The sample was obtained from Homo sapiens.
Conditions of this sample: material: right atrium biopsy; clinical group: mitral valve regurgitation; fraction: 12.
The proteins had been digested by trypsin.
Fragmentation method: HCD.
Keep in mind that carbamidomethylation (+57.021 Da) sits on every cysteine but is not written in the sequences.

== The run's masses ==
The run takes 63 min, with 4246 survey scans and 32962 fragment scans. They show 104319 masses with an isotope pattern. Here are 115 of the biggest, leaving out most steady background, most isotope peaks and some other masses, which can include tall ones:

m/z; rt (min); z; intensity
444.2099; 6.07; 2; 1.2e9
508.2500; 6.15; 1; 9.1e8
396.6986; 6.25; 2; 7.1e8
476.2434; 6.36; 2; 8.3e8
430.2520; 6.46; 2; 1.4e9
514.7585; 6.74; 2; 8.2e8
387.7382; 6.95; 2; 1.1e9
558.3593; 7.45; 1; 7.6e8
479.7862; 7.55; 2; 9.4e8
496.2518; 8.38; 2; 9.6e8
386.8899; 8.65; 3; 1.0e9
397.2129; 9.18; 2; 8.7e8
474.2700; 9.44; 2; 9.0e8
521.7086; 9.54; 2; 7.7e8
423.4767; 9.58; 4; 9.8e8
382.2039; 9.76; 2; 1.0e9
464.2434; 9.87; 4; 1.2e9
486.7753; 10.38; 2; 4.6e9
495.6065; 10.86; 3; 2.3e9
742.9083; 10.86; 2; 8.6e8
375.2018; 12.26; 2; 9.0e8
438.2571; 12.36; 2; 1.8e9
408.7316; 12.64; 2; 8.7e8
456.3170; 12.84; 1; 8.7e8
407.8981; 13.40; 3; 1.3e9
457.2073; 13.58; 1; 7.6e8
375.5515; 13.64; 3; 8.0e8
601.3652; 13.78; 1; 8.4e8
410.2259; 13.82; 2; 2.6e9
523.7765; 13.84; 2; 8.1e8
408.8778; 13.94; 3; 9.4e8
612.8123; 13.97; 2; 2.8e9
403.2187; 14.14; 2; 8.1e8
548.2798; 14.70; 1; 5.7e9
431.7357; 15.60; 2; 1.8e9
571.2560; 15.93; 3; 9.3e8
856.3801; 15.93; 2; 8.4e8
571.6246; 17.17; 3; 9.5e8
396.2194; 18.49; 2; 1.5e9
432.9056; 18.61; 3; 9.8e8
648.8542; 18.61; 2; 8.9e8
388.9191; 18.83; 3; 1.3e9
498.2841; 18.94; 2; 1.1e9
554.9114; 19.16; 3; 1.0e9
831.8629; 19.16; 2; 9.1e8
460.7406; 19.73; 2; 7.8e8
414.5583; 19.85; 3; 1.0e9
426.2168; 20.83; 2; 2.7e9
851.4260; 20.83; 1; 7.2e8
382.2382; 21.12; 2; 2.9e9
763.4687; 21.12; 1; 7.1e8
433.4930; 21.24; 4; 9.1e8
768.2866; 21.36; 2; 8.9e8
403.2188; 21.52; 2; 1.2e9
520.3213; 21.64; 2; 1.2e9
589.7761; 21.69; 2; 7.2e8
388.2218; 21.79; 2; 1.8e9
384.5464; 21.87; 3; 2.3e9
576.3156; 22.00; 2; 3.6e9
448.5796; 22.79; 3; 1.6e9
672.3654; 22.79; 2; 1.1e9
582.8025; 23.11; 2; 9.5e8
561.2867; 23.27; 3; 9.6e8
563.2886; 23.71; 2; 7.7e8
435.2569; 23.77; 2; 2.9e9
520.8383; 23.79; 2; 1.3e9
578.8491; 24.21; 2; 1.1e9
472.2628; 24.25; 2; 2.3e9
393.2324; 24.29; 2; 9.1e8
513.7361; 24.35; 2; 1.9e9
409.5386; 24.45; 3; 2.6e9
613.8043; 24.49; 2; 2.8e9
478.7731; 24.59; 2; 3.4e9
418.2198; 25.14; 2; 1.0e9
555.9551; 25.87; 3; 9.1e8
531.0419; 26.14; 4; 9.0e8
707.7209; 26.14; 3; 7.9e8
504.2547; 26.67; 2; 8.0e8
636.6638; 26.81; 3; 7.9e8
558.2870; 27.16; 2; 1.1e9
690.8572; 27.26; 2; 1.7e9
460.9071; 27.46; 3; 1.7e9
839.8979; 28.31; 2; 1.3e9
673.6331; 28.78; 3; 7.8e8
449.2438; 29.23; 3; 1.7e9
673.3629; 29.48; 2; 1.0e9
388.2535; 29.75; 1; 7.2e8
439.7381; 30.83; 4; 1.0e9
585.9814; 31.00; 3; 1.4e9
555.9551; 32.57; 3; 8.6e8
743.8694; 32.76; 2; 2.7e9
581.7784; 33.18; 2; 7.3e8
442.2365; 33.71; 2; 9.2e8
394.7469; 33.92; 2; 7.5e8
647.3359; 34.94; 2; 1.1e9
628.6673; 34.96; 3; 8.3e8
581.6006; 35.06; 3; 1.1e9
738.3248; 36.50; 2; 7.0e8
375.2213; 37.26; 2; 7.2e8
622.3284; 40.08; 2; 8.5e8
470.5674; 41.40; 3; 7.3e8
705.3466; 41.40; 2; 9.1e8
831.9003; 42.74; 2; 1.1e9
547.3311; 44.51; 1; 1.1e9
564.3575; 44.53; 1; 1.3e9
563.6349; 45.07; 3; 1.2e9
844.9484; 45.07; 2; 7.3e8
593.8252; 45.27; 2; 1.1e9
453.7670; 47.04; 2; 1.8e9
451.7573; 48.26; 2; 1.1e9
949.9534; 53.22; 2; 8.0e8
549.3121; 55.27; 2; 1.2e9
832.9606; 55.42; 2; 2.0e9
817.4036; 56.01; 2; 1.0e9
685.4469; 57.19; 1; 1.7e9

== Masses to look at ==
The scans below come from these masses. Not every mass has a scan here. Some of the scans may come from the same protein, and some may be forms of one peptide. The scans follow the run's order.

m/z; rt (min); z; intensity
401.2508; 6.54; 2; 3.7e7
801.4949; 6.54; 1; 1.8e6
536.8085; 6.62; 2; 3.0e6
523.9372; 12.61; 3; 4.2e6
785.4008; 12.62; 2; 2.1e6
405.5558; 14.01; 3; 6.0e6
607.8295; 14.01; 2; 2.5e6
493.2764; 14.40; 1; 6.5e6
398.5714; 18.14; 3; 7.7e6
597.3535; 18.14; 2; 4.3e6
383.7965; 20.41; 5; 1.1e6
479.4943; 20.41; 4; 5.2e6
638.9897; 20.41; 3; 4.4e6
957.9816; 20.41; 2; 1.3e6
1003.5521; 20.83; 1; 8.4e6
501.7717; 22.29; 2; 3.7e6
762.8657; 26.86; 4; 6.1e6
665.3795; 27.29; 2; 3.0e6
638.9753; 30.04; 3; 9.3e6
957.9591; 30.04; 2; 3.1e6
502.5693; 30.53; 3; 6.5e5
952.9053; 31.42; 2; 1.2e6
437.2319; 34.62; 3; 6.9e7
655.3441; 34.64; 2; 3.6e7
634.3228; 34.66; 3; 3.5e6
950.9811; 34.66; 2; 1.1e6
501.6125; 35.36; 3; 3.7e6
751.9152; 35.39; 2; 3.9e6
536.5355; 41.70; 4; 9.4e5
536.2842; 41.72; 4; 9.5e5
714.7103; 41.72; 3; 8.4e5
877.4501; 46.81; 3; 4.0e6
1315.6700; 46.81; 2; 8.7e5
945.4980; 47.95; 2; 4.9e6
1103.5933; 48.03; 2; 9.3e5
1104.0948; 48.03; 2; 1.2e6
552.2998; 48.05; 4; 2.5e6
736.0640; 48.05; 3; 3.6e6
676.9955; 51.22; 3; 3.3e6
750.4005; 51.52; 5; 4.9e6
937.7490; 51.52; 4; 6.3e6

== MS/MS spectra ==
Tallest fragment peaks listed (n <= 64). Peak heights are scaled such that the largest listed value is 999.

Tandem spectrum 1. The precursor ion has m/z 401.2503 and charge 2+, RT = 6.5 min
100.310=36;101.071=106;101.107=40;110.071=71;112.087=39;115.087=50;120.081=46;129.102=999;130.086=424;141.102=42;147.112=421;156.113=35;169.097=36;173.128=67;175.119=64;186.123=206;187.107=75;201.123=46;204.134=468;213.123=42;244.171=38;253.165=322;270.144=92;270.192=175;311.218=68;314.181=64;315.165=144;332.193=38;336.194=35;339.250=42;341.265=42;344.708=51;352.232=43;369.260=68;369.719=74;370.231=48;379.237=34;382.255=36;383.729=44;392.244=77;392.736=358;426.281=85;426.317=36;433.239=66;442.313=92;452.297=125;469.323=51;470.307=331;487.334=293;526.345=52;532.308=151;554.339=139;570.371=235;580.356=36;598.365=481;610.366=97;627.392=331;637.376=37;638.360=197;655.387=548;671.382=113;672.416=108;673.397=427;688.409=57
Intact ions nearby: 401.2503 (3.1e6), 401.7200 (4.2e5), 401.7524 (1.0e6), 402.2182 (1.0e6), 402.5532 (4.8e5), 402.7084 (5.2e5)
Match: IRVTQGK [0.90]; LRVTQGK [0.10]
Leucine and isoleucine cannot be told apart here.
Explained peaks (first sequence):
| m/z | ion |
|---|---|
| 101.071 | Imm-Q |
| 101.107 | Imm-K |
| 112.087 | Imm-R-NH3 |
| 129.102 | y1-H2O |
| 130.086 | y1-NH3 |
| 147.112 | y1 |
| 173.128 | int(VT-CO) |
| 186.123 | y2-H2O |
| 187.107 | y2-NH3 |
| 201.123 | int(VT) |
| 204.134 | y2 |
| 253.165 | b2-NH3 |
| 270.192 | b2 |
| 314.181 | y3-H2O |
| 315.165 | y3-NH3 |
| 332.193 | y3 |
| 336.194 | y6-NH3(2+) |
| 341.265 | a3 |
| 344.708 | y6(2+) |
| 352.232 | b3-NH3 |
| 369.260 | b3 |
| 392.244 | precursor-H2O(2+) |
| 392.736 | precursor-NH3(2+) |
| 433.239 | y4 |
| 442.313 | a4 |
| 452.297 | b4-H2O |
| 470.307 | b4 |
| 532.308 | y5 |
| 570.371 | a5 |
| 580.356 | b5-H2O |
| 598.365 | b5 |
| 627.392 | a6 |
| 637.376 | b6-H2O |
| 638.360 | b6-NH3 |
| 655.387 | b6 |
| 671.382 | y6-NH3 |
| 688.409 | y6 |

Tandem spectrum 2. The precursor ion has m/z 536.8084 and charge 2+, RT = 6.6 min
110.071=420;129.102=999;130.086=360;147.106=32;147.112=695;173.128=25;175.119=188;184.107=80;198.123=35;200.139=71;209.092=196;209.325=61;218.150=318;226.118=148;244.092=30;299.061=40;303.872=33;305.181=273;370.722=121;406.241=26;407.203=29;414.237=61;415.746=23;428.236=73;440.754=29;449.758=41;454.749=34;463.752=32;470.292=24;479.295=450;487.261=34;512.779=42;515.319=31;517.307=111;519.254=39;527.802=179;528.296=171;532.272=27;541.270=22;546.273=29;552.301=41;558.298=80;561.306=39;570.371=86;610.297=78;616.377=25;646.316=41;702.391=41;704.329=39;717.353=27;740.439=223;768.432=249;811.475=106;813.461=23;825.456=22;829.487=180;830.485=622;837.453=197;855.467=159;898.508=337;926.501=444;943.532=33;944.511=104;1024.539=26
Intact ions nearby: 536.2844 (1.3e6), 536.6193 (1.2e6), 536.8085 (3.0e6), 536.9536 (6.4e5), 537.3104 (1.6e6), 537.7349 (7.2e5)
Match: DKSRAPISAK [0.99]
Explained peaks:
| m/z | ion |
|---|---|
| 129.102 | y1-H2O |
| 130.086 | y1-NH3 |
| 147.112 | y1 |
| 200.139 | y2-H2O |
| 218.150 | y2 |
| 226.118 | b2-H2O |
| 305.181 | y3 |
| 406.241 | y8-H2O(2+) |
| 428.236 | b8(2+) |
| 454.749 | b9-H2O(2+) |
| 463.752 | b9(2+) |
| 470.292 | y9-H2O(2+) |
| 479.295 | y9(2+) |
| 487.261 | b4 |
| 515.319 | y5 |
| 527.802 | precursor-H2O(2+) |
| 528.296 | precursor-NH3(2+) |
| 541.270 | b5-NH3 |
| 558.298 | b5 |
| 740.439 | a7 |
| 768.432 | b7 |
| 811.475 | y8-H2O |
| 829.487 | y8 |
| 837.453 | b8-H2O |
| 855.467 | b8 |
| 898.508 | a9 |
| 926.501 | b9 |

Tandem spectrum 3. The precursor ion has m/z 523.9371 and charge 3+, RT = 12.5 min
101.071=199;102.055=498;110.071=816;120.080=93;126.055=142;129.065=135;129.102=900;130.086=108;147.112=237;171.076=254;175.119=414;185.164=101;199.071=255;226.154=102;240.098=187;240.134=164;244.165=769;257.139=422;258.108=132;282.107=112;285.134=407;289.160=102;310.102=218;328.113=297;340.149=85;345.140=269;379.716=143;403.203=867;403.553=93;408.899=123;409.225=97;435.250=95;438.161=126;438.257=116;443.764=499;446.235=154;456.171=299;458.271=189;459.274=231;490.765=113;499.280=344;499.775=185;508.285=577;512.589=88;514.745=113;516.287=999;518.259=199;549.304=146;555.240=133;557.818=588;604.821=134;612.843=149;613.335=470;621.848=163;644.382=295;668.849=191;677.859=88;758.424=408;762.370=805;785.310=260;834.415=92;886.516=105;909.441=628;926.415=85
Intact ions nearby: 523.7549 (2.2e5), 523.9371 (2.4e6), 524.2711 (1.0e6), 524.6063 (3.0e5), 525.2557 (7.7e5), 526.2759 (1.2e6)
Match: (-17.03)-QSEQVEKNKINNR [0.99]
Explained peaks:
| m/z | ion |
|---|---|
| 101.071 | Imm-Q |
| 102.055 | Imm-E |
| 171.076 | a2 |
| 175.119 | y1 |
| 199.071 | b2 |
| 240.098 | int(EQ-H2O) |
| 258.108 | int(EQ) |
| 289.160 | y2 |
| 310.102 | b3-H2O |
| 328.113 | b3 |
| 345.140 | int(SEQ) |
| 379.716 | y6(2+) |
| 403.203 | y3 |
| 435.250 | y7-NH3(2+) |
| 438.161 | b4-H2O |
| 443.764 | y7(2+) |
| 456.171 | b4 |
| 499.280 | y8-H2O(2+) |
| 499.775 | y8-NH3(2+) |
| 508.285 | y8(2+) |
| 516.287 | y4 |
| 518.259 | precursor-NH3(3+) |
| 549.304 | y9-NH3(2+) |
| 555.240 | b5 |
| 557.818 | y9(2+) |
| 612.843 | y10-H2O(2+) |
| 613.335 | y10-NH3(2+) |
| 621.848 | y10(2+) |
| 644.382 | y5 |
| 677.859 | y11-NH3(2+) |
| 758.424 | y6 |
| 886.516 | y7 |
| 926.415 | b8 |

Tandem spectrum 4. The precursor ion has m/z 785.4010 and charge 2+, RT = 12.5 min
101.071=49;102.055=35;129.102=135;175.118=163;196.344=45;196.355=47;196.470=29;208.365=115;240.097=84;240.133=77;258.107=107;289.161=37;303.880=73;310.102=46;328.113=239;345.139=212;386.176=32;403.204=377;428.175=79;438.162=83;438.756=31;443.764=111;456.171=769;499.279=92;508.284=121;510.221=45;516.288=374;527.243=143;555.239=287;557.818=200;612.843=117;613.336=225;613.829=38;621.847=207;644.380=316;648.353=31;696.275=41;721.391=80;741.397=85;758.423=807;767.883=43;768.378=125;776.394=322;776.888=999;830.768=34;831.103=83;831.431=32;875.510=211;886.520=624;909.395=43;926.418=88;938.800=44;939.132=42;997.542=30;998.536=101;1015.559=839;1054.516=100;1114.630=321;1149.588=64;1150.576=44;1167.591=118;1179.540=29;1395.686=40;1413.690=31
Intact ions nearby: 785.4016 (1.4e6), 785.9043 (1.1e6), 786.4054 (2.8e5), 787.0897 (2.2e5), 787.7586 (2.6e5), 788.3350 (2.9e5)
The same neutral mass as scan 3, in a different charge state and at about the same time. Shared peaks include that scan's y4, y5, y6, y7, y7(2+), y8(2+), y9(2+) and y10(2+).
Match: (-17.03)-QSEQVEKNKINNR [0.99]
Explained peaks:
| m/z | ion |
|---|---|
| 101.071 | Imm-Q |
| 102.055 | Imm-E |
| 175.118 | y1 |
| 240.097 | int(EQ-H2O) |
| 258.107 | int(EQ) |
| 289.161 | y2 |
| 310.102 | b3-H2O |
| 328.113 | b3 |
| 345.139 | int(SEQ) |
| 386.176 | y3-NH3 |
| 403.204 | y3 |
| 428.175 | a4 |
| 438.162 | b4-H2O |
| 443.764 | y7(2+) |
| 456.171 | b4 |
| 499.279 | y8-H2O(2+) |
| 508.284 | y8(2+) |
| 516.288 | y4 |
| 527.243 | a5 |
| 555.239 | b5 |
| 557.818 | y9(2+) |
| 612.843 | y10-H2O(2+) |
| 613.336 | y10-NH3(2+) |
| 621.847 | y10(2+) |
| 644.380 | y5 |
| 741.397 | y6-NH3 |
| 758.423 | y6 |
| 776.394 | precursor-H2O(2+) |
| 776.888 | precursor-NH3(2+) |
| 886.520 | y7 |
| 909.395 | b8-NH3 |
| 926.418 | b8 |
| 997.542 | y8-H2O |
| 998.536 | y8-NH3 |
| 1015.559 | y8 |
| 1054.516 | b9 |
| 1114.630 | y9 |
| 1149.588 | b10-H2O |
| 1150.576 | b10-NH3 |
| 1167.591 | b10 |
| 1395.686 | b12 |

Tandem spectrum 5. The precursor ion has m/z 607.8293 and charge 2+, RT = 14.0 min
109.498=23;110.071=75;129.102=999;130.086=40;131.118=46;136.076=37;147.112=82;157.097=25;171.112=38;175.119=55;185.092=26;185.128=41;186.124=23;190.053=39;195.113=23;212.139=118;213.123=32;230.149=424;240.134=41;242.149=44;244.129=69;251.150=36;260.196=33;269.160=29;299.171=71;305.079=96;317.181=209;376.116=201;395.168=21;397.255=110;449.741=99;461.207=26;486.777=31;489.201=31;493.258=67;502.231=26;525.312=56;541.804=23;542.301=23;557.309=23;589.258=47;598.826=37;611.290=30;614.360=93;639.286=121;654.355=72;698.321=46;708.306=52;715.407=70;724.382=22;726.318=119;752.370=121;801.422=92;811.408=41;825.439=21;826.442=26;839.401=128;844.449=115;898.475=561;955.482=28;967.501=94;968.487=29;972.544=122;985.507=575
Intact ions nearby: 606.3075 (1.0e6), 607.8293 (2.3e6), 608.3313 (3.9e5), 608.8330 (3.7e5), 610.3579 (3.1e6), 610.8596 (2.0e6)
Match: TKSPFEQHIK [0.99]
Explained peaks:
| m/z | ion |
|---|---|
| 110.071 | Imm-H |
| 129.102 | y1-H2O |
| 130.086 | y1-NH3 |
| 147.112 | y1 |
| 157.097 | int(SP-CO) |
| 185.092 | int(SP) |
| 212.139 | b2-H2O |
| 213.123 | b2-NH3 |
| 230.149 | b2 |
| 251.150 | int(HI) |
| 260.196 | y2 |
| 299.171 | b3-H2O |
| 317.181 | b3 |
| 395.168 | int(EQH) |
| 397.255 | y3 |
| 449.741 | y7(2+) |
| 493.258 | y8(2+) |
| 502.231 | int(PFEQ) |
| 525.312 | y4 |
| 557.309 | y9(2+) |
| 598.826 | precursor-H2O(2+) |
| 639.286 | int(PFEQH) |
| 654.355 | y5 |
| 752.370 | int(PFEQHI) |
| 801.422 | y6 |
| 898.475 | y7 |
| 967.501 | y8-H2O |
| 968.487 | y8-NH3 |
| 985.507 | y8 |

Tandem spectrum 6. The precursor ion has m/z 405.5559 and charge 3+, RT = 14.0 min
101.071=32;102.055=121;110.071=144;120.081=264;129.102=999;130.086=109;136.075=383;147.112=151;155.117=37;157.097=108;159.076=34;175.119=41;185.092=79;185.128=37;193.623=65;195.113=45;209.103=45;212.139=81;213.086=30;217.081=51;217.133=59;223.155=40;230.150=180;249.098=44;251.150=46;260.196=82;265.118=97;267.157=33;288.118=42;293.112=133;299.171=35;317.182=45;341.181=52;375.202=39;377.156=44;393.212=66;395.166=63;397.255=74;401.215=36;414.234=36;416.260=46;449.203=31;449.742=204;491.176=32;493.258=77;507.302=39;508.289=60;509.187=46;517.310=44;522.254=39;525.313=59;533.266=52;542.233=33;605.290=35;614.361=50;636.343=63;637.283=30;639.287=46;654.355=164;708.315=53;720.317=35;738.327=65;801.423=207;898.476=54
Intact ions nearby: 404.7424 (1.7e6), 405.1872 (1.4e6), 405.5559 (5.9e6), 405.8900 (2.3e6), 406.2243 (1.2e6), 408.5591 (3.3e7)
The same neutral mass as scan 5, at another charge and at about the same time. Recurring here: that scan's y2, y3, y4, y5, y6, y7, y7(2+) and y8(2+).
Match: TKSPFEQHIK [0.99]
Explained peaks:
| m/z | ion |
|---|---|
| 101.071 | Imm-Q |
| 102.055 | Imm-E |
| 110.071 | Imm-H |
| 120.081 | Imm-F |
| 129.102 | y1-H2O |
| 130.086 | y1-NH3 |
| 147.112 | y1 |
| 212.139 | b2-H2O |
| 230.150 | b2 |
| 260.196 | y2 |
| 299.171 | b3-H2O |
| 317.182 | b3 |
| 377.156 | int(EQH-H2O) |
| 395.166 | int(EQH) |
| 397.255 | y3 |
| 401.215 | y6(2+) |
| 414.234 | b4 |
| 449.742 | y7(2+) |
| 493.258 | y8(2+) |
| 507.302 | y4-H2O |
| 508.289 | y4-NH3 |
| 525.313 | y4 |
| 542.233 | int(FEQH) |
| 636.343 | y5-H2O |
| 639.287 | int(PFEQH) |
| 654.355 | y5 |
| 801.423 | y6 |
| 898.476 | y7 |

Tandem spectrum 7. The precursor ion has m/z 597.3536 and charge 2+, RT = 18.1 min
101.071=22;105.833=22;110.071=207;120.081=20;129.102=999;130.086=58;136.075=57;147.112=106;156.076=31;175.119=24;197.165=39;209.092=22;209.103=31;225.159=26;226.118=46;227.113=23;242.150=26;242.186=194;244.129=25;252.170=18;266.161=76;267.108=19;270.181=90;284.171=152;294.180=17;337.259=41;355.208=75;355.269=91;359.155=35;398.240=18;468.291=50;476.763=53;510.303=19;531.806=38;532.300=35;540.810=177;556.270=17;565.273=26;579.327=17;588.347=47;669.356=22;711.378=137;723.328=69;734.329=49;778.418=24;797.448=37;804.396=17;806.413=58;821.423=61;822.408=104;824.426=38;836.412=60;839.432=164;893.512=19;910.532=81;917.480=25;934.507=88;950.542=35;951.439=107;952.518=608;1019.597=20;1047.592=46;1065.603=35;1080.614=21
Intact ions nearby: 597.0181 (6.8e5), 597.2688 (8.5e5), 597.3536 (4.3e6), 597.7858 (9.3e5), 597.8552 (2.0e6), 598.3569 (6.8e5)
Match: LKLQNELAHK [0.99]
Explained peaks:
| m/z | ion |
|---|---|
| 101.071 | Imm-Q |
| 110.071 | Imm-H |
| 129.102 | y1-H2O |
| 130.086 | y1-NH3 |
| 147.112 | y1 |
| 209.103 | int(AH) |
| 225.159 | b2-NH3 |
| 242.150 | int(LQ) |
| 242.186 | b2 |
| 266.161 | y2-H2O |
| 284.171 | y2 |
| 337.259 | b3-H2O |
| 355.208 | y3 |
| 355.269 | b3 |
| 468.291 | y4 |
| 476.763 | y8(2+) |
| 531.806 | y9-H2O(2+) |
| 532.300 | y9-NH3(2+) |
| 540.810 | y9(2+) |
| 579.327 | y5-H2O |
| 588.347 | precursor-H2O(2+) |
| 711.378 | y6 |
| 821.423 | y7-H2O |
| 822.408 | y7-NH3 |
| 839.432 | y7 |
| 893.512 | b8-NH3 |
| 910.532 | b8 |
| 934.507 | y8-H2O |
| 952.518 | y8 |
| 1019.597 | a9 |
| 1047.592 | b9 |
| 1080.614 | y9 |

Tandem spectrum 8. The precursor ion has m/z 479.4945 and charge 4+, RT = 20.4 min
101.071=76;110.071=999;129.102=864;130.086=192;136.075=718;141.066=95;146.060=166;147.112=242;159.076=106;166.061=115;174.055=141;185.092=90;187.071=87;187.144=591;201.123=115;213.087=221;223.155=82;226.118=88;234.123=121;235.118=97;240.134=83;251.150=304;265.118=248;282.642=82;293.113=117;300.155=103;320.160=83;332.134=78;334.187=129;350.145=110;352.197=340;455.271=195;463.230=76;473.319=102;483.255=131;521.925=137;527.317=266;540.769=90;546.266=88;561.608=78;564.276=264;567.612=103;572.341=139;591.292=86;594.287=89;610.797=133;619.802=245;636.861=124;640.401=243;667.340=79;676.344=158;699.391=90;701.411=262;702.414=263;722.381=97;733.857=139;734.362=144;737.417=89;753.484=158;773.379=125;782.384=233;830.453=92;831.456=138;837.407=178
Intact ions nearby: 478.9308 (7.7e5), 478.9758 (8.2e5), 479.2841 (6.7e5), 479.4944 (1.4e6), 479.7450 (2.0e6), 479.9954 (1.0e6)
Match: TLHPDLGTDKDKEQW(+3.99)K [0.90]
Explained peaks:
| m/z | ion |
|---|---|
| 101.071 | Imm-Q |
| 110.071 | Imm-H |
| 129.102 | y1-H2O |
| 130.086 | y1-NH3 |
| 141.066 | int(GT-H2O) |
| 147.112 | y1 |
| 159.076 | int(GT) |
| 185.092 | int(PD-CO) |
| 187.144 | a2 |
| 213.087 | int(PD) |
| 223.155 | int(LH-CO) |
| 235.118 | int(HP) |
| 251.150 | int(LH) |
| 282.642 | b5(2+) |
| 320.160 | y2-NH3 |
| 334.187 | b3-H2O |
| 350.145 | int(HPD) |
| 352.197 | b3 |
| 463.230 | int(LHPD) |
| 483.255 | y7(2+) |
| 521.925 | y13(3+) |
| 540.769 | y8(2+) |
| 546.266 | b5-H2O |
| 564.276 | b5 |
| 567.612 | y14(3+) |
| 591.292 | y9(2+) |
| 594.287 | y4 |
| 610.797 | y10-H2O(2+) |
| 619.802 | y10(2+) |
| 667.340 | y11-H2O(2+) |
| 676.344 | y11(2+) |
| 722.381 | y5 |
| 733.857 | y12(2+) |
| 734.362 | y12(2+) M+1 |
| 773.379 | y13-H2O(2+) |
| 782.384 | y13(2+) |
| 837.407 | y6 |

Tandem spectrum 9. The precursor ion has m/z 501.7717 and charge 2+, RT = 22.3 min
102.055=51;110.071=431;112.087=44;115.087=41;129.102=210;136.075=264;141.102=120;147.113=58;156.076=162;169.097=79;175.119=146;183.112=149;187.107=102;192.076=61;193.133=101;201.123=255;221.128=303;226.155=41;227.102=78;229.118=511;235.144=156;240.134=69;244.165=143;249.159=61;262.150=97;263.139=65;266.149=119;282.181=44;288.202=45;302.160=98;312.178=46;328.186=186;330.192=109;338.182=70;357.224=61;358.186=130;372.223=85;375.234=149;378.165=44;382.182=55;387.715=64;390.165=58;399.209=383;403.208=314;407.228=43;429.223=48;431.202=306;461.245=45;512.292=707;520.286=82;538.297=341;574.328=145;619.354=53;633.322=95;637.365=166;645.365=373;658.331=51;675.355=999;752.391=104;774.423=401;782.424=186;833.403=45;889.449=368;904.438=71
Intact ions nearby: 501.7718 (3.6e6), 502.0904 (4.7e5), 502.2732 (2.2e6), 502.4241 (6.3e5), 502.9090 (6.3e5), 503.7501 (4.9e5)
Match: LDVYISRH [0.99]
Explained peaks:
| m/z | ion |
|---|---|
| 110.071 | Imm-H |
| 112.087 | Imm-R-NH3 |
| 136.075 | Imm-Y |
| 156.076 | y1 |
| 201.123 | a2 |
| 229.118 | b2 |
| 235.144 | int(VY-CO) |
| 263.139 | int(VY) |
| 312.178 | y2 |
| 328.186 | b3 |
| 338.182 | y5(2+) |
| 357.224 | int(ISR) |
| 378.165 | int(DVY) |
| 382.182 | y3-NH3 |
| 387.715 | y6(2+) |
| 399.209 | y3 |
| 512.292 | y4 |
| 520.286 | int(YISR) |
| 658.331 | y5-NH3 |
| 675.355 | y5 |
| 774.423 | y6 |
| 889.449 | y7 |

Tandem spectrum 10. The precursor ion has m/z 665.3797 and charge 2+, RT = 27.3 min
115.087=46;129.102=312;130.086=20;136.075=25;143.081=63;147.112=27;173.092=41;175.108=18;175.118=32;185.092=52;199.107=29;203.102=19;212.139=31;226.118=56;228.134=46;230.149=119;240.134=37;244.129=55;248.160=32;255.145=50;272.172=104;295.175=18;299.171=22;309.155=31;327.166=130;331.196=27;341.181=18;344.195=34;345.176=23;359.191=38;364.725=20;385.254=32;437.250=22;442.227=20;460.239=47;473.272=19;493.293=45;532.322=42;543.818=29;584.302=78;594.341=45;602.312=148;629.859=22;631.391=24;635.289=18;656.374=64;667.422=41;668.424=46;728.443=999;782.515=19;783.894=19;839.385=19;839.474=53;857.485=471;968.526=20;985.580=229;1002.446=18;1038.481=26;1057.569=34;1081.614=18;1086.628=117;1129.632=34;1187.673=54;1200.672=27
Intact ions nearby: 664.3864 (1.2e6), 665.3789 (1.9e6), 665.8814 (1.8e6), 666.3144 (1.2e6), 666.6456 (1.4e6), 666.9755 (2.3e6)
Match: AATTKEPVFIPR [0.90]
Explained peaks:
| m/z | ion |
|---|---|
| 115.087 | a2 |
| 143.081 | b2 |
| 173.092 | int(AT) |
| 175.108 | int(TT-CO) |
| 175.118 | y1 |
| 185.092 | int(TT-H2O) |
| 203.102 | int(TT) |
| 212.139 | int(TK-H2O) |
| 226.118 | b3-H2O |
| 230.149 | int(TK) |
| 244.129 | b3 |
| 255.145 | y2-NH3 |
| 272.172 | y2 |
| 327.166 | b4-H2O |
| 331.196 | int(TTK) |
| 341.181 | b7-H2O(2+) |
| 344.195 | int(PVF) |
| 345.176 | b4 |
| 359.191 | int(TKE) |
| 364.725 | y6(2+) |
| 385.254 | y3 |
| 460.239 | int(TTKE) |
| 473.272 | b5 |
| 493.293 | y8(2+) |
| 532.322 | y4 |
| 543.818 | y9(2+) |
| 584.302 | b6-H2O |
| 594.341 | y10(2+) |
| 602.312 | b6 |
| 629.859 | y11(2+) |
| 631.391 | y5 |
| 656.374 | precursor-H2O(2+) |
| 728.443 | y6 |
| 839.474 | y7-H2O |
| 857.485 | y7 |
| 985.580 | y8 |
| 1086.628 | y9 |
| 1187.673 | y10 |

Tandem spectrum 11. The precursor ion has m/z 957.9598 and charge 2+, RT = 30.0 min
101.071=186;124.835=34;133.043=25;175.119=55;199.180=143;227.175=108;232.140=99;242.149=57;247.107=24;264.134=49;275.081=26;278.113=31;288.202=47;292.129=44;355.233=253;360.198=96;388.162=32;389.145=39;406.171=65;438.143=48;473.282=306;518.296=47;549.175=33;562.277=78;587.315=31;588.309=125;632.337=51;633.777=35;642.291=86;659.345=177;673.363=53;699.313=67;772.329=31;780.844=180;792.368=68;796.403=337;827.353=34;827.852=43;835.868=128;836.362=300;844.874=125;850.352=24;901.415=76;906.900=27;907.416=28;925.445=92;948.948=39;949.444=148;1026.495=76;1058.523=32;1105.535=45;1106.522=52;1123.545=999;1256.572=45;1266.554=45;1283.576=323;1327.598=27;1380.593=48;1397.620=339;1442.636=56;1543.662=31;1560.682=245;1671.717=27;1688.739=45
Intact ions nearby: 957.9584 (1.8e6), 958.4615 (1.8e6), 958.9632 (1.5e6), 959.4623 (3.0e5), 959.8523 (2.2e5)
Match: LLQYNCPTEHADLQGR [0.99]
Explained peaks:
| m/z | ion |
|---|---|
| 101.071 | Imm-Q |
| 133.043 | Imm-C(cam) |
| 175.119 | y1 |
| 199.180 | a2 |
| 227.175 | b2 |
| 232.140 | y2 |
| 242.149 | int(LQ) |
| 264.134 | int(QY-CO) |
| 275.081 | int(NC) |
| 278.113 | int(YN) |
| 292.129 | int(QY) |
| 355.233 | b3 |
| 360.198 | y3 |
| 406.171 | int(QYN) |
| 438.143 | int(YNC) |
| 473.282 | y4 |
| 518.296 | b4 |
| 562.277 | y10(2+) |
| 588.309 | y5 |
| 632.337 | b5 |
| 633.777 | y11-NH3(2+) |
| 642.291 | y11(2+) |
| 659.345 | y6 |
| 699.313 | y12(2+) |
| 772.329 | y13-NH3(2+) |
| 780.844 | y13(2+) |
| 792.368 | b6 |
| 796.403 | y7 |
| 835.868 | y14-H2O(2+) |
| 836.362 | y14-NH3(2+) |
| 844.874 | y14(2+) |
| 901.415 | y15(2+) |
| 925.445 | y8 |
| 948.948 | precursor-H2O(2+) |
| 949.444 | precursor-NH3(2+) |
| 1026.495 | y9 |
| 1105.535 | y10-H2O |
| 1106.522 | y10-NH3 |
| 1123.545 | y10 |
| 1256.572 | b10 |
| 1266.554 | y11-NH3 |
| 1283.576 | y11 |
| 1327.598 | b11 |
| 1380.593 | y12-NH3 |
| 1397.620 | y12 |
| 1442.636 | b12 |
| 1543.662 | y13-NH3 |
| 1560.682 | y13 |
| 1671.717 | y14-NH3 |
| 1688.739 | y14 |

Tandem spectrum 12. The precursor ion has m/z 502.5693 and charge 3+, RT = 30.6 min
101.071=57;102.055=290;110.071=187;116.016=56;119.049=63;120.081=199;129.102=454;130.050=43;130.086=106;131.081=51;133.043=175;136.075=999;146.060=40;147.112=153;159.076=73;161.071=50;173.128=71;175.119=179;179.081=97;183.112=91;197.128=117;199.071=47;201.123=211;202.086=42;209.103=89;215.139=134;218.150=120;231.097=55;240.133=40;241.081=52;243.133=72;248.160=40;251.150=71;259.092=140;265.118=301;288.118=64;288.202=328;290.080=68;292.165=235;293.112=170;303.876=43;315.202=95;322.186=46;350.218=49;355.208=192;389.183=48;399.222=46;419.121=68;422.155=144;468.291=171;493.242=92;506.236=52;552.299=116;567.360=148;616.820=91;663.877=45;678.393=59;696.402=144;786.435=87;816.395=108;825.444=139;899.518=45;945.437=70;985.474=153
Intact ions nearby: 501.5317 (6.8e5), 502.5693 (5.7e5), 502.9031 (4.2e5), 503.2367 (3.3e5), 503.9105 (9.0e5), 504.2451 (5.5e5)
Match: YEEVCEEVLHAK [0.99]
Explained peaks:
| m/z | ion |
|---|---|
| 102.055 | Imm-E |
| 110.071 | Imm-H |
| 129.102 | y1-H2O |
| 130.086 | y1-NH3 |
| 133.043 | Imm-C(cam) |
| 136.075 | Imm-Y |
| 147.112 | y1 |
| 201.123 | y2-NH3 |
| 209.103 | int(HA) |
| 218.150 | y2 |
| 231.097 | int(EE-CO) |
| 241.081 | int(EE-H2O) |
| 251.150 | int(LH) |
| 259.092 | int(EE) |
| 265.118 | a2 |
| 290.080 | int(CE) |
| 293.112 | b2 |
| 322.186 | int(LHA) |
| 350.218 | int(VLH) |
| 355.208 | y3 |
| 419.121 | int(CEE) |
| 422.155 | b3 |
| 468.291 | y4 |
| 493.242 | y8(2+) |
| 567.360 | y5 |
| 678.393 | y6-H2O |
| 696.402 | y6 |
| 825.444 | y7 |
| 985.474 | y8 |

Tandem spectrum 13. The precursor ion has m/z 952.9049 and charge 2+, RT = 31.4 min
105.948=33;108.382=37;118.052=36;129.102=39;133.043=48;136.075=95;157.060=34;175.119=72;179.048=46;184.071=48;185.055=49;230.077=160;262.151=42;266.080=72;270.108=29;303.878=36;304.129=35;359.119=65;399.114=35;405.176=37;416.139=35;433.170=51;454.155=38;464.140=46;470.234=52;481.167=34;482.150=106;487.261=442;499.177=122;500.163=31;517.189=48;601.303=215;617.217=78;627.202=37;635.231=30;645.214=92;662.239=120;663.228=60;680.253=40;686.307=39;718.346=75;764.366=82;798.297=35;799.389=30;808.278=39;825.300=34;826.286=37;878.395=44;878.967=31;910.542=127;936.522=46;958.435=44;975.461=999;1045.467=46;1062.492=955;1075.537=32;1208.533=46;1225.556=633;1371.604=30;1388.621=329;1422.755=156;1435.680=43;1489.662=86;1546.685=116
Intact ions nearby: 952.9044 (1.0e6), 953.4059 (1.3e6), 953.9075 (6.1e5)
Match: NN(+0.98)EGTYYSPNYNPQSR [0.85]; N(+0.98)NEGTYYSPNYNPQSR [0.15]
The peaks do not settle the modification site.
Explained peaks (first sequence):
| m/z | ion |
|---|---|
| 136.075 | Imm-Y |
| 175.119 | y1 |
| 230.077 | b2 |
| 262.151 | y2 |
| 359.119 | b3 |
| 399.114 | b4-NH3 |
| 416.139 | b4 |
| 470.234 | y4-NH3 |
| 487.261 | y4 |
| 499.177 | b5-H2O |
| 500.163 | b5-NH3 |
| 517.189 | b5 |
| 601.303 | y5 |
| 662.239 | b6-H2O |
| 663.228 | b6-NH3 |
| 680.253 | b6 |
| 764.366 | y6 |
| 825.300 | b7-H2O |
| 826.286 | b7-NH3 |
| 958.435 | y8-NH3 |
| 975.461 | y8 |
| 1045.467 | y9-NH3 |
| 1062.492 | y9 |
| 1208.533 | y10-NH3 |
| 1225.556 | y10 |
| 1371.604 | y11-NH3 |
| 1388.621 | y11 |
| 1489.662 | y12 |
| 1546.685 | y13 |

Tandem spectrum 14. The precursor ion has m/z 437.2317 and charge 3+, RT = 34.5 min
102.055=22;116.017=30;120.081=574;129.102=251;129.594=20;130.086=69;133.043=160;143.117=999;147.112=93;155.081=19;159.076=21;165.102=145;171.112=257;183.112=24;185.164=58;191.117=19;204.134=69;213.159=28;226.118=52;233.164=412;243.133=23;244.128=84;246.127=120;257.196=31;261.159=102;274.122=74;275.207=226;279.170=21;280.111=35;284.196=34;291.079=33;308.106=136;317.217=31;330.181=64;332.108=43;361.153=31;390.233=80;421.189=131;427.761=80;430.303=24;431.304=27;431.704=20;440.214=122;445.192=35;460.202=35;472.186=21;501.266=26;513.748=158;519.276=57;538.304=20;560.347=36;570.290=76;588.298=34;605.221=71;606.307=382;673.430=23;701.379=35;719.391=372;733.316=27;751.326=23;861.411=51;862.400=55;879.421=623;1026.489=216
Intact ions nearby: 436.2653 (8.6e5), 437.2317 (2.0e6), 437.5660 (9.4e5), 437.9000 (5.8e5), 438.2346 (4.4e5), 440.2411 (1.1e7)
Match: AVLFCLSEDKK [0.99]
Explained peaks:
| m/z | ion |
|---|---|
| 102.055 | Imm-E |
| 120.081 | Imm-F |
| 129.102 | y1-H2O |
| 129.594 | y2-NH3(2+) |
| 130.086 | y1-NH3 |
| 133.043 | Imm-C(cam) |
| 143.117 | a2 |
| 147.112 | y1 |
| 171.112 | b2 |
| 185.164 | int(VL-CO) |
| 213.159 | int(VL) |
| 233.164 | int(LF-CO) |
| 244.128 | int(DK) |
| 246.127 | int(CL-CO) |
| 257.196 | y2-H2O |
| 261.159 | int(LF) |
| 274.122 | int(CL) |
| 275.207 | y2 |
| 280.111 | int(FC-CO) |
| 284.196 | b3 |
| 308.106 | int(FC) |
| 332.108 | int(SED) |
| 361.153 | int(CLS) |
| 390.233 | y3 |
| 421.189 | int(LFC) |
| 431.704 | y7-NH3(2+) |
| 440.214 | y7(2+) |
| 445.192 | int(LSED) |
| 460.202 | int(SEDK) |
| 501.266 | y4-H2O |
| 513.748 | y8(2+) |
| 519.276 | y4 |
| 570.290 | y9(2+) |
| 588.298 | y5-H2O |
| 606.307 | y5 |
| 701.379 | y6-H2O |
| 719.391 | y6 |
| 861.411 | y7-H2O |
| 862.400 | y7-NH3 |
| 879.421 | y7 |
| 1026.489 | y8 |

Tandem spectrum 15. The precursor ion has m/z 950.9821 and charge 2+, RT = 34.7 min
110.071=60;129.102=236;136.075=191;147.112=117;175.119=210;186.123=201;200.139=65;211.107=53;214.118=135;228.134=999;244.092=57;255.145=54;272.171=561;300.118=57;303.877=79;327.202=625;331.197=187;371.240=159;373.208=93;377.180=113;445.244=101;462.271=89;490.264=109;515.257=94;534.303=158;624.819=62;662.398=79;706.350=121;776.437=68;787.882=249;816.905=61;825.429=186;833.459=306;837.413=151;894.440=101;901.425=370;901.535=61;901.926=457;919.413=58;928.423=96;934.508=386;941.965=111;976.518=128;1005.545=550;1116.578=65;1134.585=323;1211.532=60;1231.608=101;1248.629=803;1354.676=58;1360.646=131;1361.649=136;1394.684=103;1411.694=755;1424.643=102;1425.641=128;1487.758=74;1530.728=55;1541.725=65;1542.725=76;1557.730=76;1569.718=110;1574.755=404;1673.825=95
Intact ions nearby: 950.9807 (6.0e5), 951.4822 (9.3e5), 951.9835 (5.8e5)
Match: INVYYNEATGNKYVPR [0.99]
Explained peaks:
| m/z | ion |
|---|---|
| 136.075 | Imm-Y |
| 175.119 | y1 |
| 186.123 | int(NV-CO) |
| 200.139 | a2 |
| 211.107 | b2-NH3 |
| 214.118 | int(NV) |
| 228.134 | b2 |
| 244.092 | int(NE) |
| 255.145 | y2-NH3 |
| 272.171 | y2 |
| 327.202 | b3 |
| 371.240 | y3 |
| 377.180 | int(NVY) |
| 462.271 | a4 |
| 490.264 | b4 |
| 534.303 | y4 |
| 624.819 | y11(2+) |
| 662.398 | y5 |
| 706.350 | y12(2+) |
| 776.437 | y6 |
| 787.882 | y13(2+) |
| 833.459 | y7 |
| 837.413 | y14(2+) |
| 894.440 | y15(2+) |
| 934.508 | y8 |
| 941.965 | precursor-H2O(2+) |
| 1005.545 | y9 |
| 1116.578 | y10-H2O |
| 1134.585 | y10 |
| 1231.608 | y11-NH3 |
| 1248.629 | y11 |
| 1411.694 | y12 |
| 1530.728 | b13 |
| 1557.730 | y13-NH3 |
| 1574.755 | y13 |
| 1673.825 | y14 |

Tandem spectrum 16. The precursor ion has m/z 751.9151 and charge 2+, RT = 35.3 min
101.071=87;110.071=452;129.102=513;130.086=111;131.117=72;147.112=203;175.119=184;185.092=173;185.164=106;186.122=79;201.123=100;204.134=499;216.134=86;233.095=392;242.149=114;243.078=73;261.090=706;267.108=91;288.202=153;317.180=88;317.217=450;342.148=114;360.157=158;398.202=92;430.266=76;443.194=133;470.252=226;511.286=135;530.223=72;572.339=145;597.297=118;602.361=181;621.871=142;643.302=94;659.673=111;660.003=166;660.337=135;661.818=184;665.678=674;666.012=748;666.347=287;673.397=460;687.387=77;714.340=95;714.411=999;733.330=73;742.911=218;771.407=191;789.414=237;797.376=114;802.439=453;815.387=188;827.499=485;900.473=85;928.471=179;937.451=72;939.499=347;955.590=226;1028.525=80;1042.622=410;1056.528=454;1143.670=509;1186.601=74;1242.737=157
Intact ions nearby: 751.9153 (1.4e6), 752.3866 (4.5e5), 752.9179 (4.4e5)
Match: EMVTSKLPNSVLGK [0.99]
Explained peaks:
| m/z | ion |
|---|---|
| 129.102 | y1-H2O |
| 130.086 | y1-NH3 |
| 147.112 | y1 |
| 186.122 | y2-H2O |
| 201.123 | int(VT) |
| 204.134 | y2 |
| 216.134 | int(SK) |
| 233.095 | a2 |
| 243.078 | b2-H2O |
| 261.090 | b2 |
| 317.180 | int(TSK) |
| 317.217 | y3 |
| 342.148 | b3-H2O |
| 360.157 | b3 |
| 398.202 | int(PNSV) |
| 430.266 | int(TSKL) |
| 443.194 | b4-H2O |
| 511.286 | int(PNSVL) |
| 530.223 | b5-H2O |
| 572.339 | y11(2+) |
| 621.871 | y12(2+) |
| 687.387 | y13(2+) |
| 714.411 | y7 |
| 742.911 | precursor-H2O(2+) |
| 771.407 | b7-H2O |
| 789.414 | b7 |
| 827.499 | y8 |
| 955.590 | y9 |
| 1042.622 | y10 |
| 1143.670 | y11 |
| 1186.601 | b11 |
| 1242.737 | y12 |

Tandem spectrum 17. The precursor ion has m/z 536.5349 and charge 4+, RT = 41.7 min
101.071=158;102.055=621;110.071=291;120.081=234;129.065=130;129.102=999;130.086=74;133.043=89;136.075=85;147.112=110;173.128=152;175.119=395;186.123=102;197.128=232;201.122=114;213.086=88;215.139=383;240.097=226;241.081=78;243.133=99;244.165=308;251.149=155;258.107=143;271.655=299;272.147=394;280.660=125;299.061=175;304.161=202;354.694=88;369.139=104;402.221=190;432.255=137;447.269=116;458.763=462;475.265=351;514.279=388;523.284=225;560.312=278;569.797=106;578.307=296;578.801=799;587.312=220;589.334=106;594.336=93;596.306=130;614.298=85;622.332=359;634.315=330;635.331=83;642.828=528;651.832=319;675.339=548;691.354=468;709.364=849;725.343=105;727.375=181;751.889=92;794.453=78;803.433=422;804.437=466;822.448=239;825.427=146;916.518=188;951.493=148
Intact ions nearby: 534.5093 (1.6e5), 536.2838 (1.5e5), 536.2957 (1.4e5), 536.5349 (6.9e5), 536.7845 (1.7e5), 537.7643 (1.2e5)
Match: ELLHFSIEQEIKDQKER isolated at M+1 [0.99]
Explained peaks:
| m/z | ion |
|---|---|
| 101.071 | Imm-Q |
| 102.055 | a1 |
| 110.071 | Imm-H |
| 120.081 | Imm-F |
| 173.128 | int(SI-CO) |
| 175.119 | y1 |
| 201.122 | int(SI) |
| 215.139 | a2 |
| 240.097 | int(EQ-H2O) |
| 243.133 | b2 |
| 251.149 | int(LH) |
| 258.107 | int(EQ) |
| 271.655 | y4-H2O(2+) |
| 272.147 | y4-NH3(2+) |
| 280.660 | y4(2+) |
| 304.161 | y2 |
| 402.221 | y6(2+) |
| 432.255 | y3 |
| 458.763 | y7(2+) |
| 475.265 | b4-H2O |
| 514.279 | y8-H2O(2+) |
| 523.284 | y8(2+) |
| 560.312 | y4 |
| 578.307 | y9-H2O(2+) |
| 578.801 | y9-NH3(2+) |
| 587.312 | y9(2+) |
| 596.306 | y14(3+) |
| 622.332 | b5-H2O |
| 642.828 | y10-H2O(2+) |
| 651.832 | y10(2+) |
| 675.339 | y5 |
| 709.364 | b6-H2O |
| 727.375 | b6 |
| 751.889 | y12(2+) |
| 803.433 | y6 |
| 804.437 | y6 M+1 |
| 822.448 | b7-H2O |
| 825.427 | y13(2+) |
| 916.518 | y7 |
| 951.493 | b8-H2O |

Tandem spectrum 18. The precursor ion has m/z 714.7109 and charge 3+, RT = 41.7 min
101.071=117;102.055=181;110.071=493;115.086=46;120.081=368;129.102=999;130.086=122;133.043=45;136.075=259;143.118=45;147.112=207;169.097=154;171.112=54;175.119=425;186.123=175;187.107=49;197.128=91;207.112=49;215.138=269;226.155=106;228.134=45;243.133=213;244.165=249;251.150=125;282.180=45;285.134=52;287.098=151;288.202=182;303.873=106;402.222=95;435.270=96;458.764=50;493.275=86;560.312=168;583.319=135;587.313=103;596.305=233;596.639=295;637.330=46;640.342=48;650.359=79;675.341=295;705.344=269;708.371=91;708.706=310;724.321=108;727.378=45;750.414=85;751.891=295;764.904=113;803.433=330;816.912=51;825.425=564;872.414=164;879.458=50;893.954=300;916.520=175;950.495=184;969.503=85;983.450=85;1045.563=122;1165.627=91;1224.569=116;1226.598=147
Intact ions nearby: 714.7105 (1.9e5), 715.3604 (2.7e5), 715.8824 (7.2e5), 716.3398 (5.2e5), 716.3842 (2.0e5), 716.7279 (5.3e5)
Match: ELLHFSIEQEIKDQKER [0.99]
Explained peaks:
| m/z | ion |
|---|---|
| 101.071 | Imm-Q |
| 102.055 | a1 |
| 110.071 | Imm-H |
| 120.081 | Imm-F |
| 175.119 | y1 |
| 215.138 | a2 |
| 243.133 | b2 |
| 251.150 | int(LH) |
| 285.134 | int(HF) |
| 402.222 | y6(2+) |
| 458.764 | y7(2+) |
| 493.275 | b4 |
| 560.312 | y4 |
| 587.313 | y9(2+) |
| 596.305 | y14(3+) |
| 596.639 | y14(3+) M+1 |
| 640.342 | b5 |
| 675.341 | y5 |
| 708.371 | y11(2+) |
| 708.706 | precursor-H2O(3+) |
| 727.378 | b6 |
| 751.891 | y12(2+) |
| 803.433 | y6 |
| 816.912 | y13-NH3(2+) |
| 825.425 | y13(2+) |
| 893.954 | y14(2+) |
| 916.520 | y7 |
| 950.495 | y15(2+) |
| 969.503 | b8 |
| 1045.563 | y8 |
| 1226.598 | b10 |

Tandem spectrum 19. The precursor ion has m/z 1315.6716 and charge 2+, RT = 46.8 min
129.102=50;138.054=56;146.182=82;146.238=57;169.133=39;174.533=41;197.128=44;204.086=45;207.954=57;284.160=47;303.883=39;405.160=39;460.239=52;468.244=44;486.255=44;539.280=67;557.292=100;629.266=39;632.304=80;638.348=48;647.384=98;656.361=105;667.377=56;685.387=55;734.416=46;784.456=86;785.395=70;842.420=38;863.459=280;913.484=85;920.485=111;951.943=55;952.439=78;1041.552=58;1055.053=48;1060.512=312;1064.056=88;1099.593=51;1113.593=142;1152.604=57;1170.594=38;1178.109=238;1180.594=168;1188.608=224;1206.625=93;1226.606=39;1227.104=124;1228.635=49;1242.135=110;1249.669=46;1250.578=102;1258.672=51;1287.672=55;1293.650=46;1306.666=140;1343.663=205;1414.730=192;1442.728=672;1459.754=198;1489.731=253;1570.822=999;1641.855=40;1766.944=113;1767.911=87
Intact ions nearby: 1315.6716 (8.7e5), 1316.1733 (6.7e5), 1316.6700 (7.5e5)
Match: LRTYLSEGPYYVKPVSTTAVEGAE [0.99]
Explained peaks:
| m/z | ion |
|---|---|
| 169.133 | int(PV-CO) |
| 197.128 | int(PV) |
| 284.160 | int(PVS) |
| 405.160 | y4 |
| 486.255 | int(PVSTT) |
| 557.292 | int(PVSTTA) |
| 647.384 | b5 |
| 734.416 | b6 |
| 863.459 | b7 |
| 920.485 | b8 |
| 1055.053 | b19-H2O(2+) |
| 1060.512 | y11 |
| 1064.056 | b19(2+) |
| 1113.593 | b20(2+) |
| 1152.604 | a10 |
| 1170.594 | y12-H2O |
| 1178.109 | b21(2+) |
| 1180.594 | b10 |
| 1188.608 | y12 |
| 1206.625 | b22(2+) |
| 1242.135 | b23(2+) |
| 1287.672 | y13 |
| 1306.666 | precursor-H2O(2+) |
| 1343.663 | b11 |
| 1414.730 | a12 |
| 1442.728 | b12 |
| 1570.822 | b13 |
| 1766.944 | b15 |

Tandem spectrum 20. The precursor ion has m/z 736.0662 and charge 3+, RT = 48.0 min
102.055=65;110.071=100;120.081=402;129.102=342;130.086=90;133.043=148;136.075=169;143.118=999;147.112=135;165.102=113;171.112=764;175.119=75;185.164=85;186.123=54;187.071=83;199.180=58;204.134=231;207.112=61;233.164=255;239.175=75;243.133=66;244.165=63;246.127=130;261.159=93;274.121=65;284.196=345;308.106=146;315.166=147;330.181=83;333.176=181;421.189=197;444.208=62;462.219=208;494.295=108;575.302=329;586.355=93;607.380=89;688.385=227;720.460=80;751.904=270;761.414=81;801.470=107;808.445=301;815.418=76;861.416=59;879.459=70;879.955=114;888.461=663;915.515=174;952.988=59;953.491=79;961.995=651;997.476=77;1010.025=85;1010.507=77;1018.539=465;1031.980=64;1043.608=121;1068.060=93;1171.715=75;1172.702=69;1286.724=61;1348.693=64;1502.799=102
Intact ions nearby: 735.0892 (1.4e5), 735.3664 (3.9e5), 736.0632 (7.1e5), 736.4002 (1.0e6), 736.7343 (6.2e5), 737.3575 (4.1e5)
Compared with scan 14, this peptide measures about 896.50 Da heavier. The peaks in common include scan 14's b2, b3 and y1. Shifted by that mass, divided by the ion's charge: scan 14's y3 to 1286.724 (y11 here), y5 to 1502.799 (y13 here), y7(2+) to 888.461 (y15(2+) here), y8(2+) to 961.995 (y16(2+) here), y9(2+) to 1018.539 (y17(2+) here).
Match: AVLFCLSEDKKNIILEEGK [0.99]
Explained peaks:
| m/z | ion |
|---|---|
| 102.055 | Imm-E |
| 120.081 | Imm-F |
| 129.102 | y1-H2O |
| 130.086 | y1-NH3 |
| 133.043 | Imm-C(cam) |
| 143.118 | a2 |
| 147.112 | y1 |
| 171.112 | b2 |
| 186.123 | y2-H2O |
| 187.071 | int(EG) |
| 204.134 | y2 |
| 233.164 | int(LF-CO) |
| 243.133 | int(LE) |
| 246.127 | int(CL-CO) |
| 261.159 | int(LF) |
| 274.121 | int(CL) |
| 284.196 | b3 |
| 308.106 | int(FC) |
| 315.166 | y3-H2O |
| 333.176 | y3 |
| 421.189 | int(LFC) |
| 444.208 | y4-H2O |
| 462.219 | y4 |
| 575.302 | y5 |
| 586.355 | y10(2+) |
| 688.385 | y6 |
| 751.904 | y13(2+) |
| 801.470 | y7 |
| 808.445 | y14(2+) |
| 879.459 | y15-H2O(2+) |
| 879.955 | y15-NH3(2+) |
| 888.461 | y15(2+) |
| 915.515 | y8 |
| 952.988 | y16-H2O(2+) |
| 953.491 | y16-NH3(2+) |
| 961.995 | y16(2+) |
| 1010.025 | y17-NH3(2+) |
| 1018.539 | y17(2+) |
| 1043.608 | y9 |
| 1286.724 | y11 |
| 1502.799 | y13 |

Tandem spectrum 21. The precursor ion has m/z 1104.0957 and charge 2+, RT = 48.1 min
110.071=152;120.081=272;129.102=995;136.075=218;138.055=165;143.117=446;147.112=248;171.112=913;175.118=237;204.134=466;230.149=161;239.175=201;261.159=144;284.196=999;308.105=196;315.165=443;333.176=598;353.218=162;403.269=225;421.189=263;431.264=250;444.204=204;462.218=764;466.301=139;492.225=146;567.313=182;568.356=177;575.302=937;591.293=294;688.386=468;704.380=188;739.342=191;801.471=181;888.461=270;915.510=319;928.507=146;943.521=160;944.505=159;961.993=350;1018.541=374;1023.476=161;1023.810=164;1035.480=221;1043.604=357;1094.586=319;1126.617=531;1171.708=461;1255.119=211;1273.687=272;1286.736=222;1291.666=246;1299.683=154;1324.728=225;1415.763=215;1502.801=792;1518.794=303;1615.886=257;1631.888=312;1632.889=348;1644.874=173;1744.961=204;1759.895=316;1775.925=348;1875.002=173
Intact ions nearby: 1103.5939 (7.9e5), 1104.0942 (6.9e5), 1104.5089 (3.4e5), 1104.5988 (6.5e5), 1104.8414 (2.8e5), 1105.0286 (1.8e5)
Match: AVLFCLSEDKKNIILEEGK isolated at M+1 [0.99]
Explained peaks:
| m/z | ion |
|---|---|
| 120.081 | Imm-F |
| 129.102 | y1-H2O |
| 143.117 | a2 |
| 147.112 | y1 |
| 171.112 | b2 |
| 204.134 | y2 |
| 261.159 | int(LF) |
| 284.196 | b3 |
| 308.105 | int(FC) |
| 315.165 | y3-H2O |
| 333.176 | y3 |
| 403.269 | a4 |
| 421.189 | int(LFC) |
| 431.264 | b4 |
| 444.204 | y4-H2O |
| 462.218 | y4 |
| 575.302 | y5 |
| 591.293 | b5 |
| 688.386 | y6 |
| 704.380 | b6 |
| 801.471 | y7 |
| 888.461 | y15(2+) |
| 915.510 | y8 |
| 928.507 | b16-H2O(2+) |
| 961.993 | y16(2+) |
| 1018.541 | y17(2+) |
| 1035.480 | b9 |
| 1043.604 | y9 |
| 1094.586 | precursor-H2O(2+) |
| 1171.708 | y10 |
| 1286.736 | y11 |
| 1291.666 | b11 |
| 1415.763 | y12 |
| 1502.801 | y13 |
| 1518.794 | b13 |
| 1615.886 | y14 |
| 1631.888 | b14 |
| 1632.889 | b14 M+1 |
| 1744.961 | b15 |
| 1775.925 | y15 |

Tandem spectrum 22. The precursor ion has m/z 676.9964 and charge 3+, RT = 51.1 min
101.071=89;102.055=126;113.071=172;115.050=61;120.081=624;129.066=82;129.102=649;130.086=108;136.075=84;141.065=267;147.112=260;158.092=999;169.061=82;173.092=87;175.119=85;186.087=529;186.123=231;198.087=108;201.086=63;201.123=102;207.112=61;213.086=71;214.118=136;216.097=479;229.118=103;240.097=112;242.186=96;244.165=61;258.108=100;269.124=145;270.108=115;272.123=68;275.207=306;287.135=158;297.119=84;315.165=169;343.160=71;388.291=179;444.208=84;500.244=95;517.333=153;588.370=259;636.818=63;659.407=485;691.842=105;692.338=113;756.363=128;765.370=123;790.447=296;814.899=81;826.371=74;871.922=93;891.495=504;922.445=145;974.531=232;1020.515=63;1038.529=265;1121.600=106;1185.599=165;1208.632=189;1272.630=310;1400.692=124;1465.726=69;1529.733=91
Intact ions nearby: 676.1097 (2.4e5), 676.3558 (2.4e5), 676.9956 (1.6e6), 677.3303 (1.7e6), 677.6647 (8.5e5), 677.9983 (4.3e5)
Match: NATNVEQSFM(+15.99)TMAAEIKK [0.99]
Explained peaks:
| m/z | ion |
|---|---|
| 101.071 | Imm-Q |
| 102.055 | Imm-E |
| 120.081 | Imm-F |
| 129.102 | y1-H2O |
| 130.086 | y1-NH3 |
| 147.112 | y1 |
| 158.092 | a2 |
| 169.061 | b2-NH3 |
| 173.092 | int(AT) |
| 186.087 | b2 |
| 186.123 | int(NV-CO) |
| 198.087 | int(TN-H2O) |
| 201.086 | int(AE) |
| 201.123 | int(VE-CO) |
| 214.118 | int(NV) |
| 216.097 | int(TN) |
| 229.118 | int(VE) |
| 240.097 | int(EQ-H2O) |
| 242.186 | int(IK) |
| 258.108 | int(EQ) |
| 269.124 | b3-H2O |
| 270.108 | b3-NH3 |
| 272.123 | int(AAE) |
| 275.207 | y2 |
| 287.135 | b3 |
| 315.165 | int(TNV) |
| 343.160 | int(NVE) |
| 388.291 | y3 |
| 444.208 | int(TNVE) |
| 500.244 | b5 |
| 517.333 | y4 |
| 588.370 | y5 |
| 636.818 | y11(2+) |
| 659.407 | y6 |
| 691.842 | y12-H2O(2+) |
| 692.338 | y12-NH3(2+) |
| 756.363 | y13-H2O(2+) |
| 765.370 | y13(2+) |
| 790.447 | y7 |
| 814.899 | y14(2+) |
| 826.371 | b8-H2O |
| 871.922 | y15(2+) |
| 891.495 | y8 |
| 922.445 | y16(2+) |
| 974.531 | y9-CH4SO |
| 1020.515 | y9-H2O |
| 1038.529 | y9 |
| 1121.600 | y10-CH4SO |
| 1185.599 | y10 |
| 1208.632 | y11-CH4SO |
| 1272.630 | y11 |
| 1400.692 | y12 |
| 1465.726 | y13-CH4SO |
| 1529.733 | y13 |

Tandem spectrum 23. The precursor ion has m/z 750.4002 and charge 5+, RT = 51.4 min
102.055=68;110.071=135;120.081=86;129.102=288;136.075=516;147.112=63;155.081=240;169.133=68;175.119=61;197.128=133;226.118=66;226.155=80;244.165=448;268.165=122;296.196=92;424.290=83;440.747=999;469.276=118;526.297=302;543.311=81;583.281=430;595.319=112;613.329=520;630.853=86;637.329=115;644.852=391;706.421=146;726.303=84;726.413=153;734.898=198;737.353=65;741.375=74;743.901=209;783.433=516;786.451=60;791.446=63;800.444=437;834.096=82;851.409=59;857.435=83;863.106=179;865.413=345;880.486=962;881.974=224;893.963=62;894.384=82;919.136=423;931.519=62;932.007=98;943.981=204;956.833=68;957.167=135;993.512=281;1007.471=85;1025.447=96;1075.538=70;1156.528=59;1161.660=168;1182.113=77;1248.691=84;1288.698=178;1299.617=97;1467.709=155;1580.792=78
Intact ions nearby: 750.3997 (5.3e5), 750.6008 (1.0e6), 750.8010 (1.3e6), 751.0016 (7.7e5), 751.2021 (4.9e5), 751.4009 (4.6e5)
Match: RPEAEPGQKPVVPTLYVTEAEAHSPALPGLSGPQPK [0.99]
Explained peaks:
| m/z | ion |
|---|---|
| 102.055 | Imm-E |
| 110.071 | Imm-H |
| 129.102 | y1-H2O |
| 136.075 | Imm-Y |
| 147.112 | y1 |
| 155.081 | int(PG) |
| 169.133 | int(PV-CO) |
| 197.128 | int(PV) |
| 226.118 | int(PQ) |
| 226.155 | y2-H2O |
| 244.165 | y2 |
| 268.165 | int(LPG) |
| 296.196 | int(PVV) |
| 424.290 | int(KPVV) |
| 440.747 | y9(2+) |
| 469.276 | y4 |
| 526.297 | y5 |
| 583.281 | b5 |
| 595.319 | b11(2+) |
| 613.329 | y6 |
| 644.852 | b12(2+) |
| 726.413 | y7 |
| 734.898 | b14-H2O(2+) |
| 737.353 | b7 |
| 743.901 | b14(2+) |
| 783.433 | y8 |
| 791.446 | b15-H2O(2+) |
| 800.444 | b15(2+) |
| 834.096 | b23(3+) |
| 863.106 | b24(3+) |
| 865.413 | b8 |
| 880.486 | y9 |
| 881.974 | b16(2+) |
| 919.136 | b26(3+) |
| 943.981 | y19(2+) |
| 956.833 | b27(3+) |
| 957.167 | b27(3+) M+1 |
| 993.512 | b9 |
| 1161.660 | y12 |
| 1182.113 | b22(2+) |
| 1248.691 | y13 |
| 1288.698 | b12 |

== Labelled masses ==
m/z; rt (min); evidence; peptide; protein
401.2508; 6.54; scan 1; IRVTQGK; ADH5 (or a close relative)
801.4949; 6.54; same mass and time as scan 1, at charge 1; IRVTQGK; ADH5 (or a close relative)
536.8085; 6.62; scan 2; DKSRAPISAK; PRPS1 (or a close relative)
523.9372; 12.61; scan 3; (-17.03)-QSEQVEKNKINNR; CLTB
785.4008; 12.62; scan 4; (-17.03)-QSEQVEKNKINNR; CLTB
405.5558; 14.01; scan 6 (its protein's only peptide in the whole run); TKSPFEQHIK; FAM3C (rests on one peptide)
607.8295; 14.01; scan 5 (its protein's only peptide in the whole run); TKSPFEQHIK; FAM3C (rests on one peptide)
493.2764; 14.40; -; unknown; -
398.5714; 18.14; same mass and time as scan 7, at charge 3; LKLQNELAHK; UACA
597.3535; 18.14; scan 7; LKLQNELAHK; UACA
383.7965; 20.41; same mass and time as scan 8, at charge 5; TLHPDLGTDKDKEQW(+3.99)K; LDHA
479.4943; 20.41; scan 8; TLHPDLGTDKDKEQW(+3.99)K; LDHA
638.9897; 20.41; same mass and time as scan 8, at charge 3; TLHPDLGTDKDKEQW(+3.99)K; LDHA
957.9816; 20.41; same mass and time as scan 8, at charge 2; TLHPDLGTDKDKEQW(+3.99)K; LDHA
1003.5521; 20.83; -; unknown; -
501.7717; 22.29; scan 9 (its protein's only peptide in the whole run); LDVYISRH; a variant or close relative of PALLD (rests on one peptide)
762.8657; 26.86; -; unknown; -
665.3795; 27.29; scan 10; AATTKEPVFIPR; -
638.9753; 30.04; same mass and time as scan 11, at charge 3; LLQYNCPTEHADLQGR; UACA
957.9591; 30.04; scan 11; LLQYNCPTEHADLQGR; UACA
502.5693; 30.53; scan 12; YEEVCEEVLHAK; UACA
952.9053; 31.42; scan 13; NN(+0.98)EGTYYSPNYNPQSR (site uncertain); CP
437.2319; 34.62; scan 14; AVLFCLSEDKK; CFL1
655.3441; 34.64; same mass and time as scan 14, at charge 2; AVLFCLSEDKK; CFL1
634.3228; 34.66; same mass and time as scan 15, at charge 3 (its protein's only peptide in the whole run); INVYYNEATGNKYVPR; TUBB2B (rests on one peptide)
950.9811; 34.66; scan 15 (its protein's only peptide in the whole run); INVYYNEATGNKYVPR; TUBB2B (rests on one peptide)
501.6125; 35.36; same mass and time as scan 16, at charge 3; EMVTSKLPNSVLGK; EHD4
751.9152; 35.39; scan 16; EMVTSKLPNSVLGK; EHD4
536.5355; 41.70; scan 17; ELLHFSIEQEIKDQKER isolated at M+1; UACA
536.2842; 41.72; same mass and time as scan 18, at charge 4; ELLHFSIEQEIKDQKER; UACA
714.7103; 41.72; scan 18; ELLHFSIEQEIKDQKER; UACA
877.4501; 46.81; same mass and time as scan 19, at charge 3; LRTYLSEGPYYVKPVSTTAVEGAE; PSMD5
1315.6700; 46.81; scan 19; LRTYLSEGPYYVKPVSTTAVEGAE; PSMD5
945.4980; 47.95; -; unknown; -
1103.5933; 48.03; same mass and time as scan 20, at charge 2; AVLFCLSEDKKNIILEEGK; CFL1
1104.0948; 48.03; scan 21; AVLFCLSEDKKNIILEEGK isolated at M+1; CFL1
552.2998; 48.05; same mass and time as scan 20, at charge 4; AVLFCLSEDKKNIILEEGK; CFL1
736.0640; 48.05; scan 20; AVLFCLSEDKKNIILEEGK; CFL1
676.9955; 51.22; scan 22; NATNVEQSFM(+15.99)TMAAEIKK; RAB1A
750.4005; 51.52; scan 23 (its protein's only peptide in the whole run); RPEAEPGQKPVVPTLYVTEAEAHSPALPGLSGPQPK; OBSCN (rests on one peptide)
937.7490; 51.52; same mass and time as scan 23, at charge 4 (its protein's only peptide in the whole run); RPEAEPGQKPVVPTLYVTEAEAHSPALPGLSGPQPK; OBSCN (rests on one peptide)

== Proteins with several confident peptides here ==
- Scans 7, 11, 12, 17 and 18: 4 peptides of Uveal autoantigen with coiled-coil domains and ankyrin repeats (UACA, Q9BZF9). These scans cover residues 120-135, 461-470, 1254-1265 and 1276-1292 of its 1416 residues.
- Scans 14, 20 and 21: 2 peptides of Cofilin-1 (CFL1, P23528). These scans cover residues 35-53 of its 166 residues.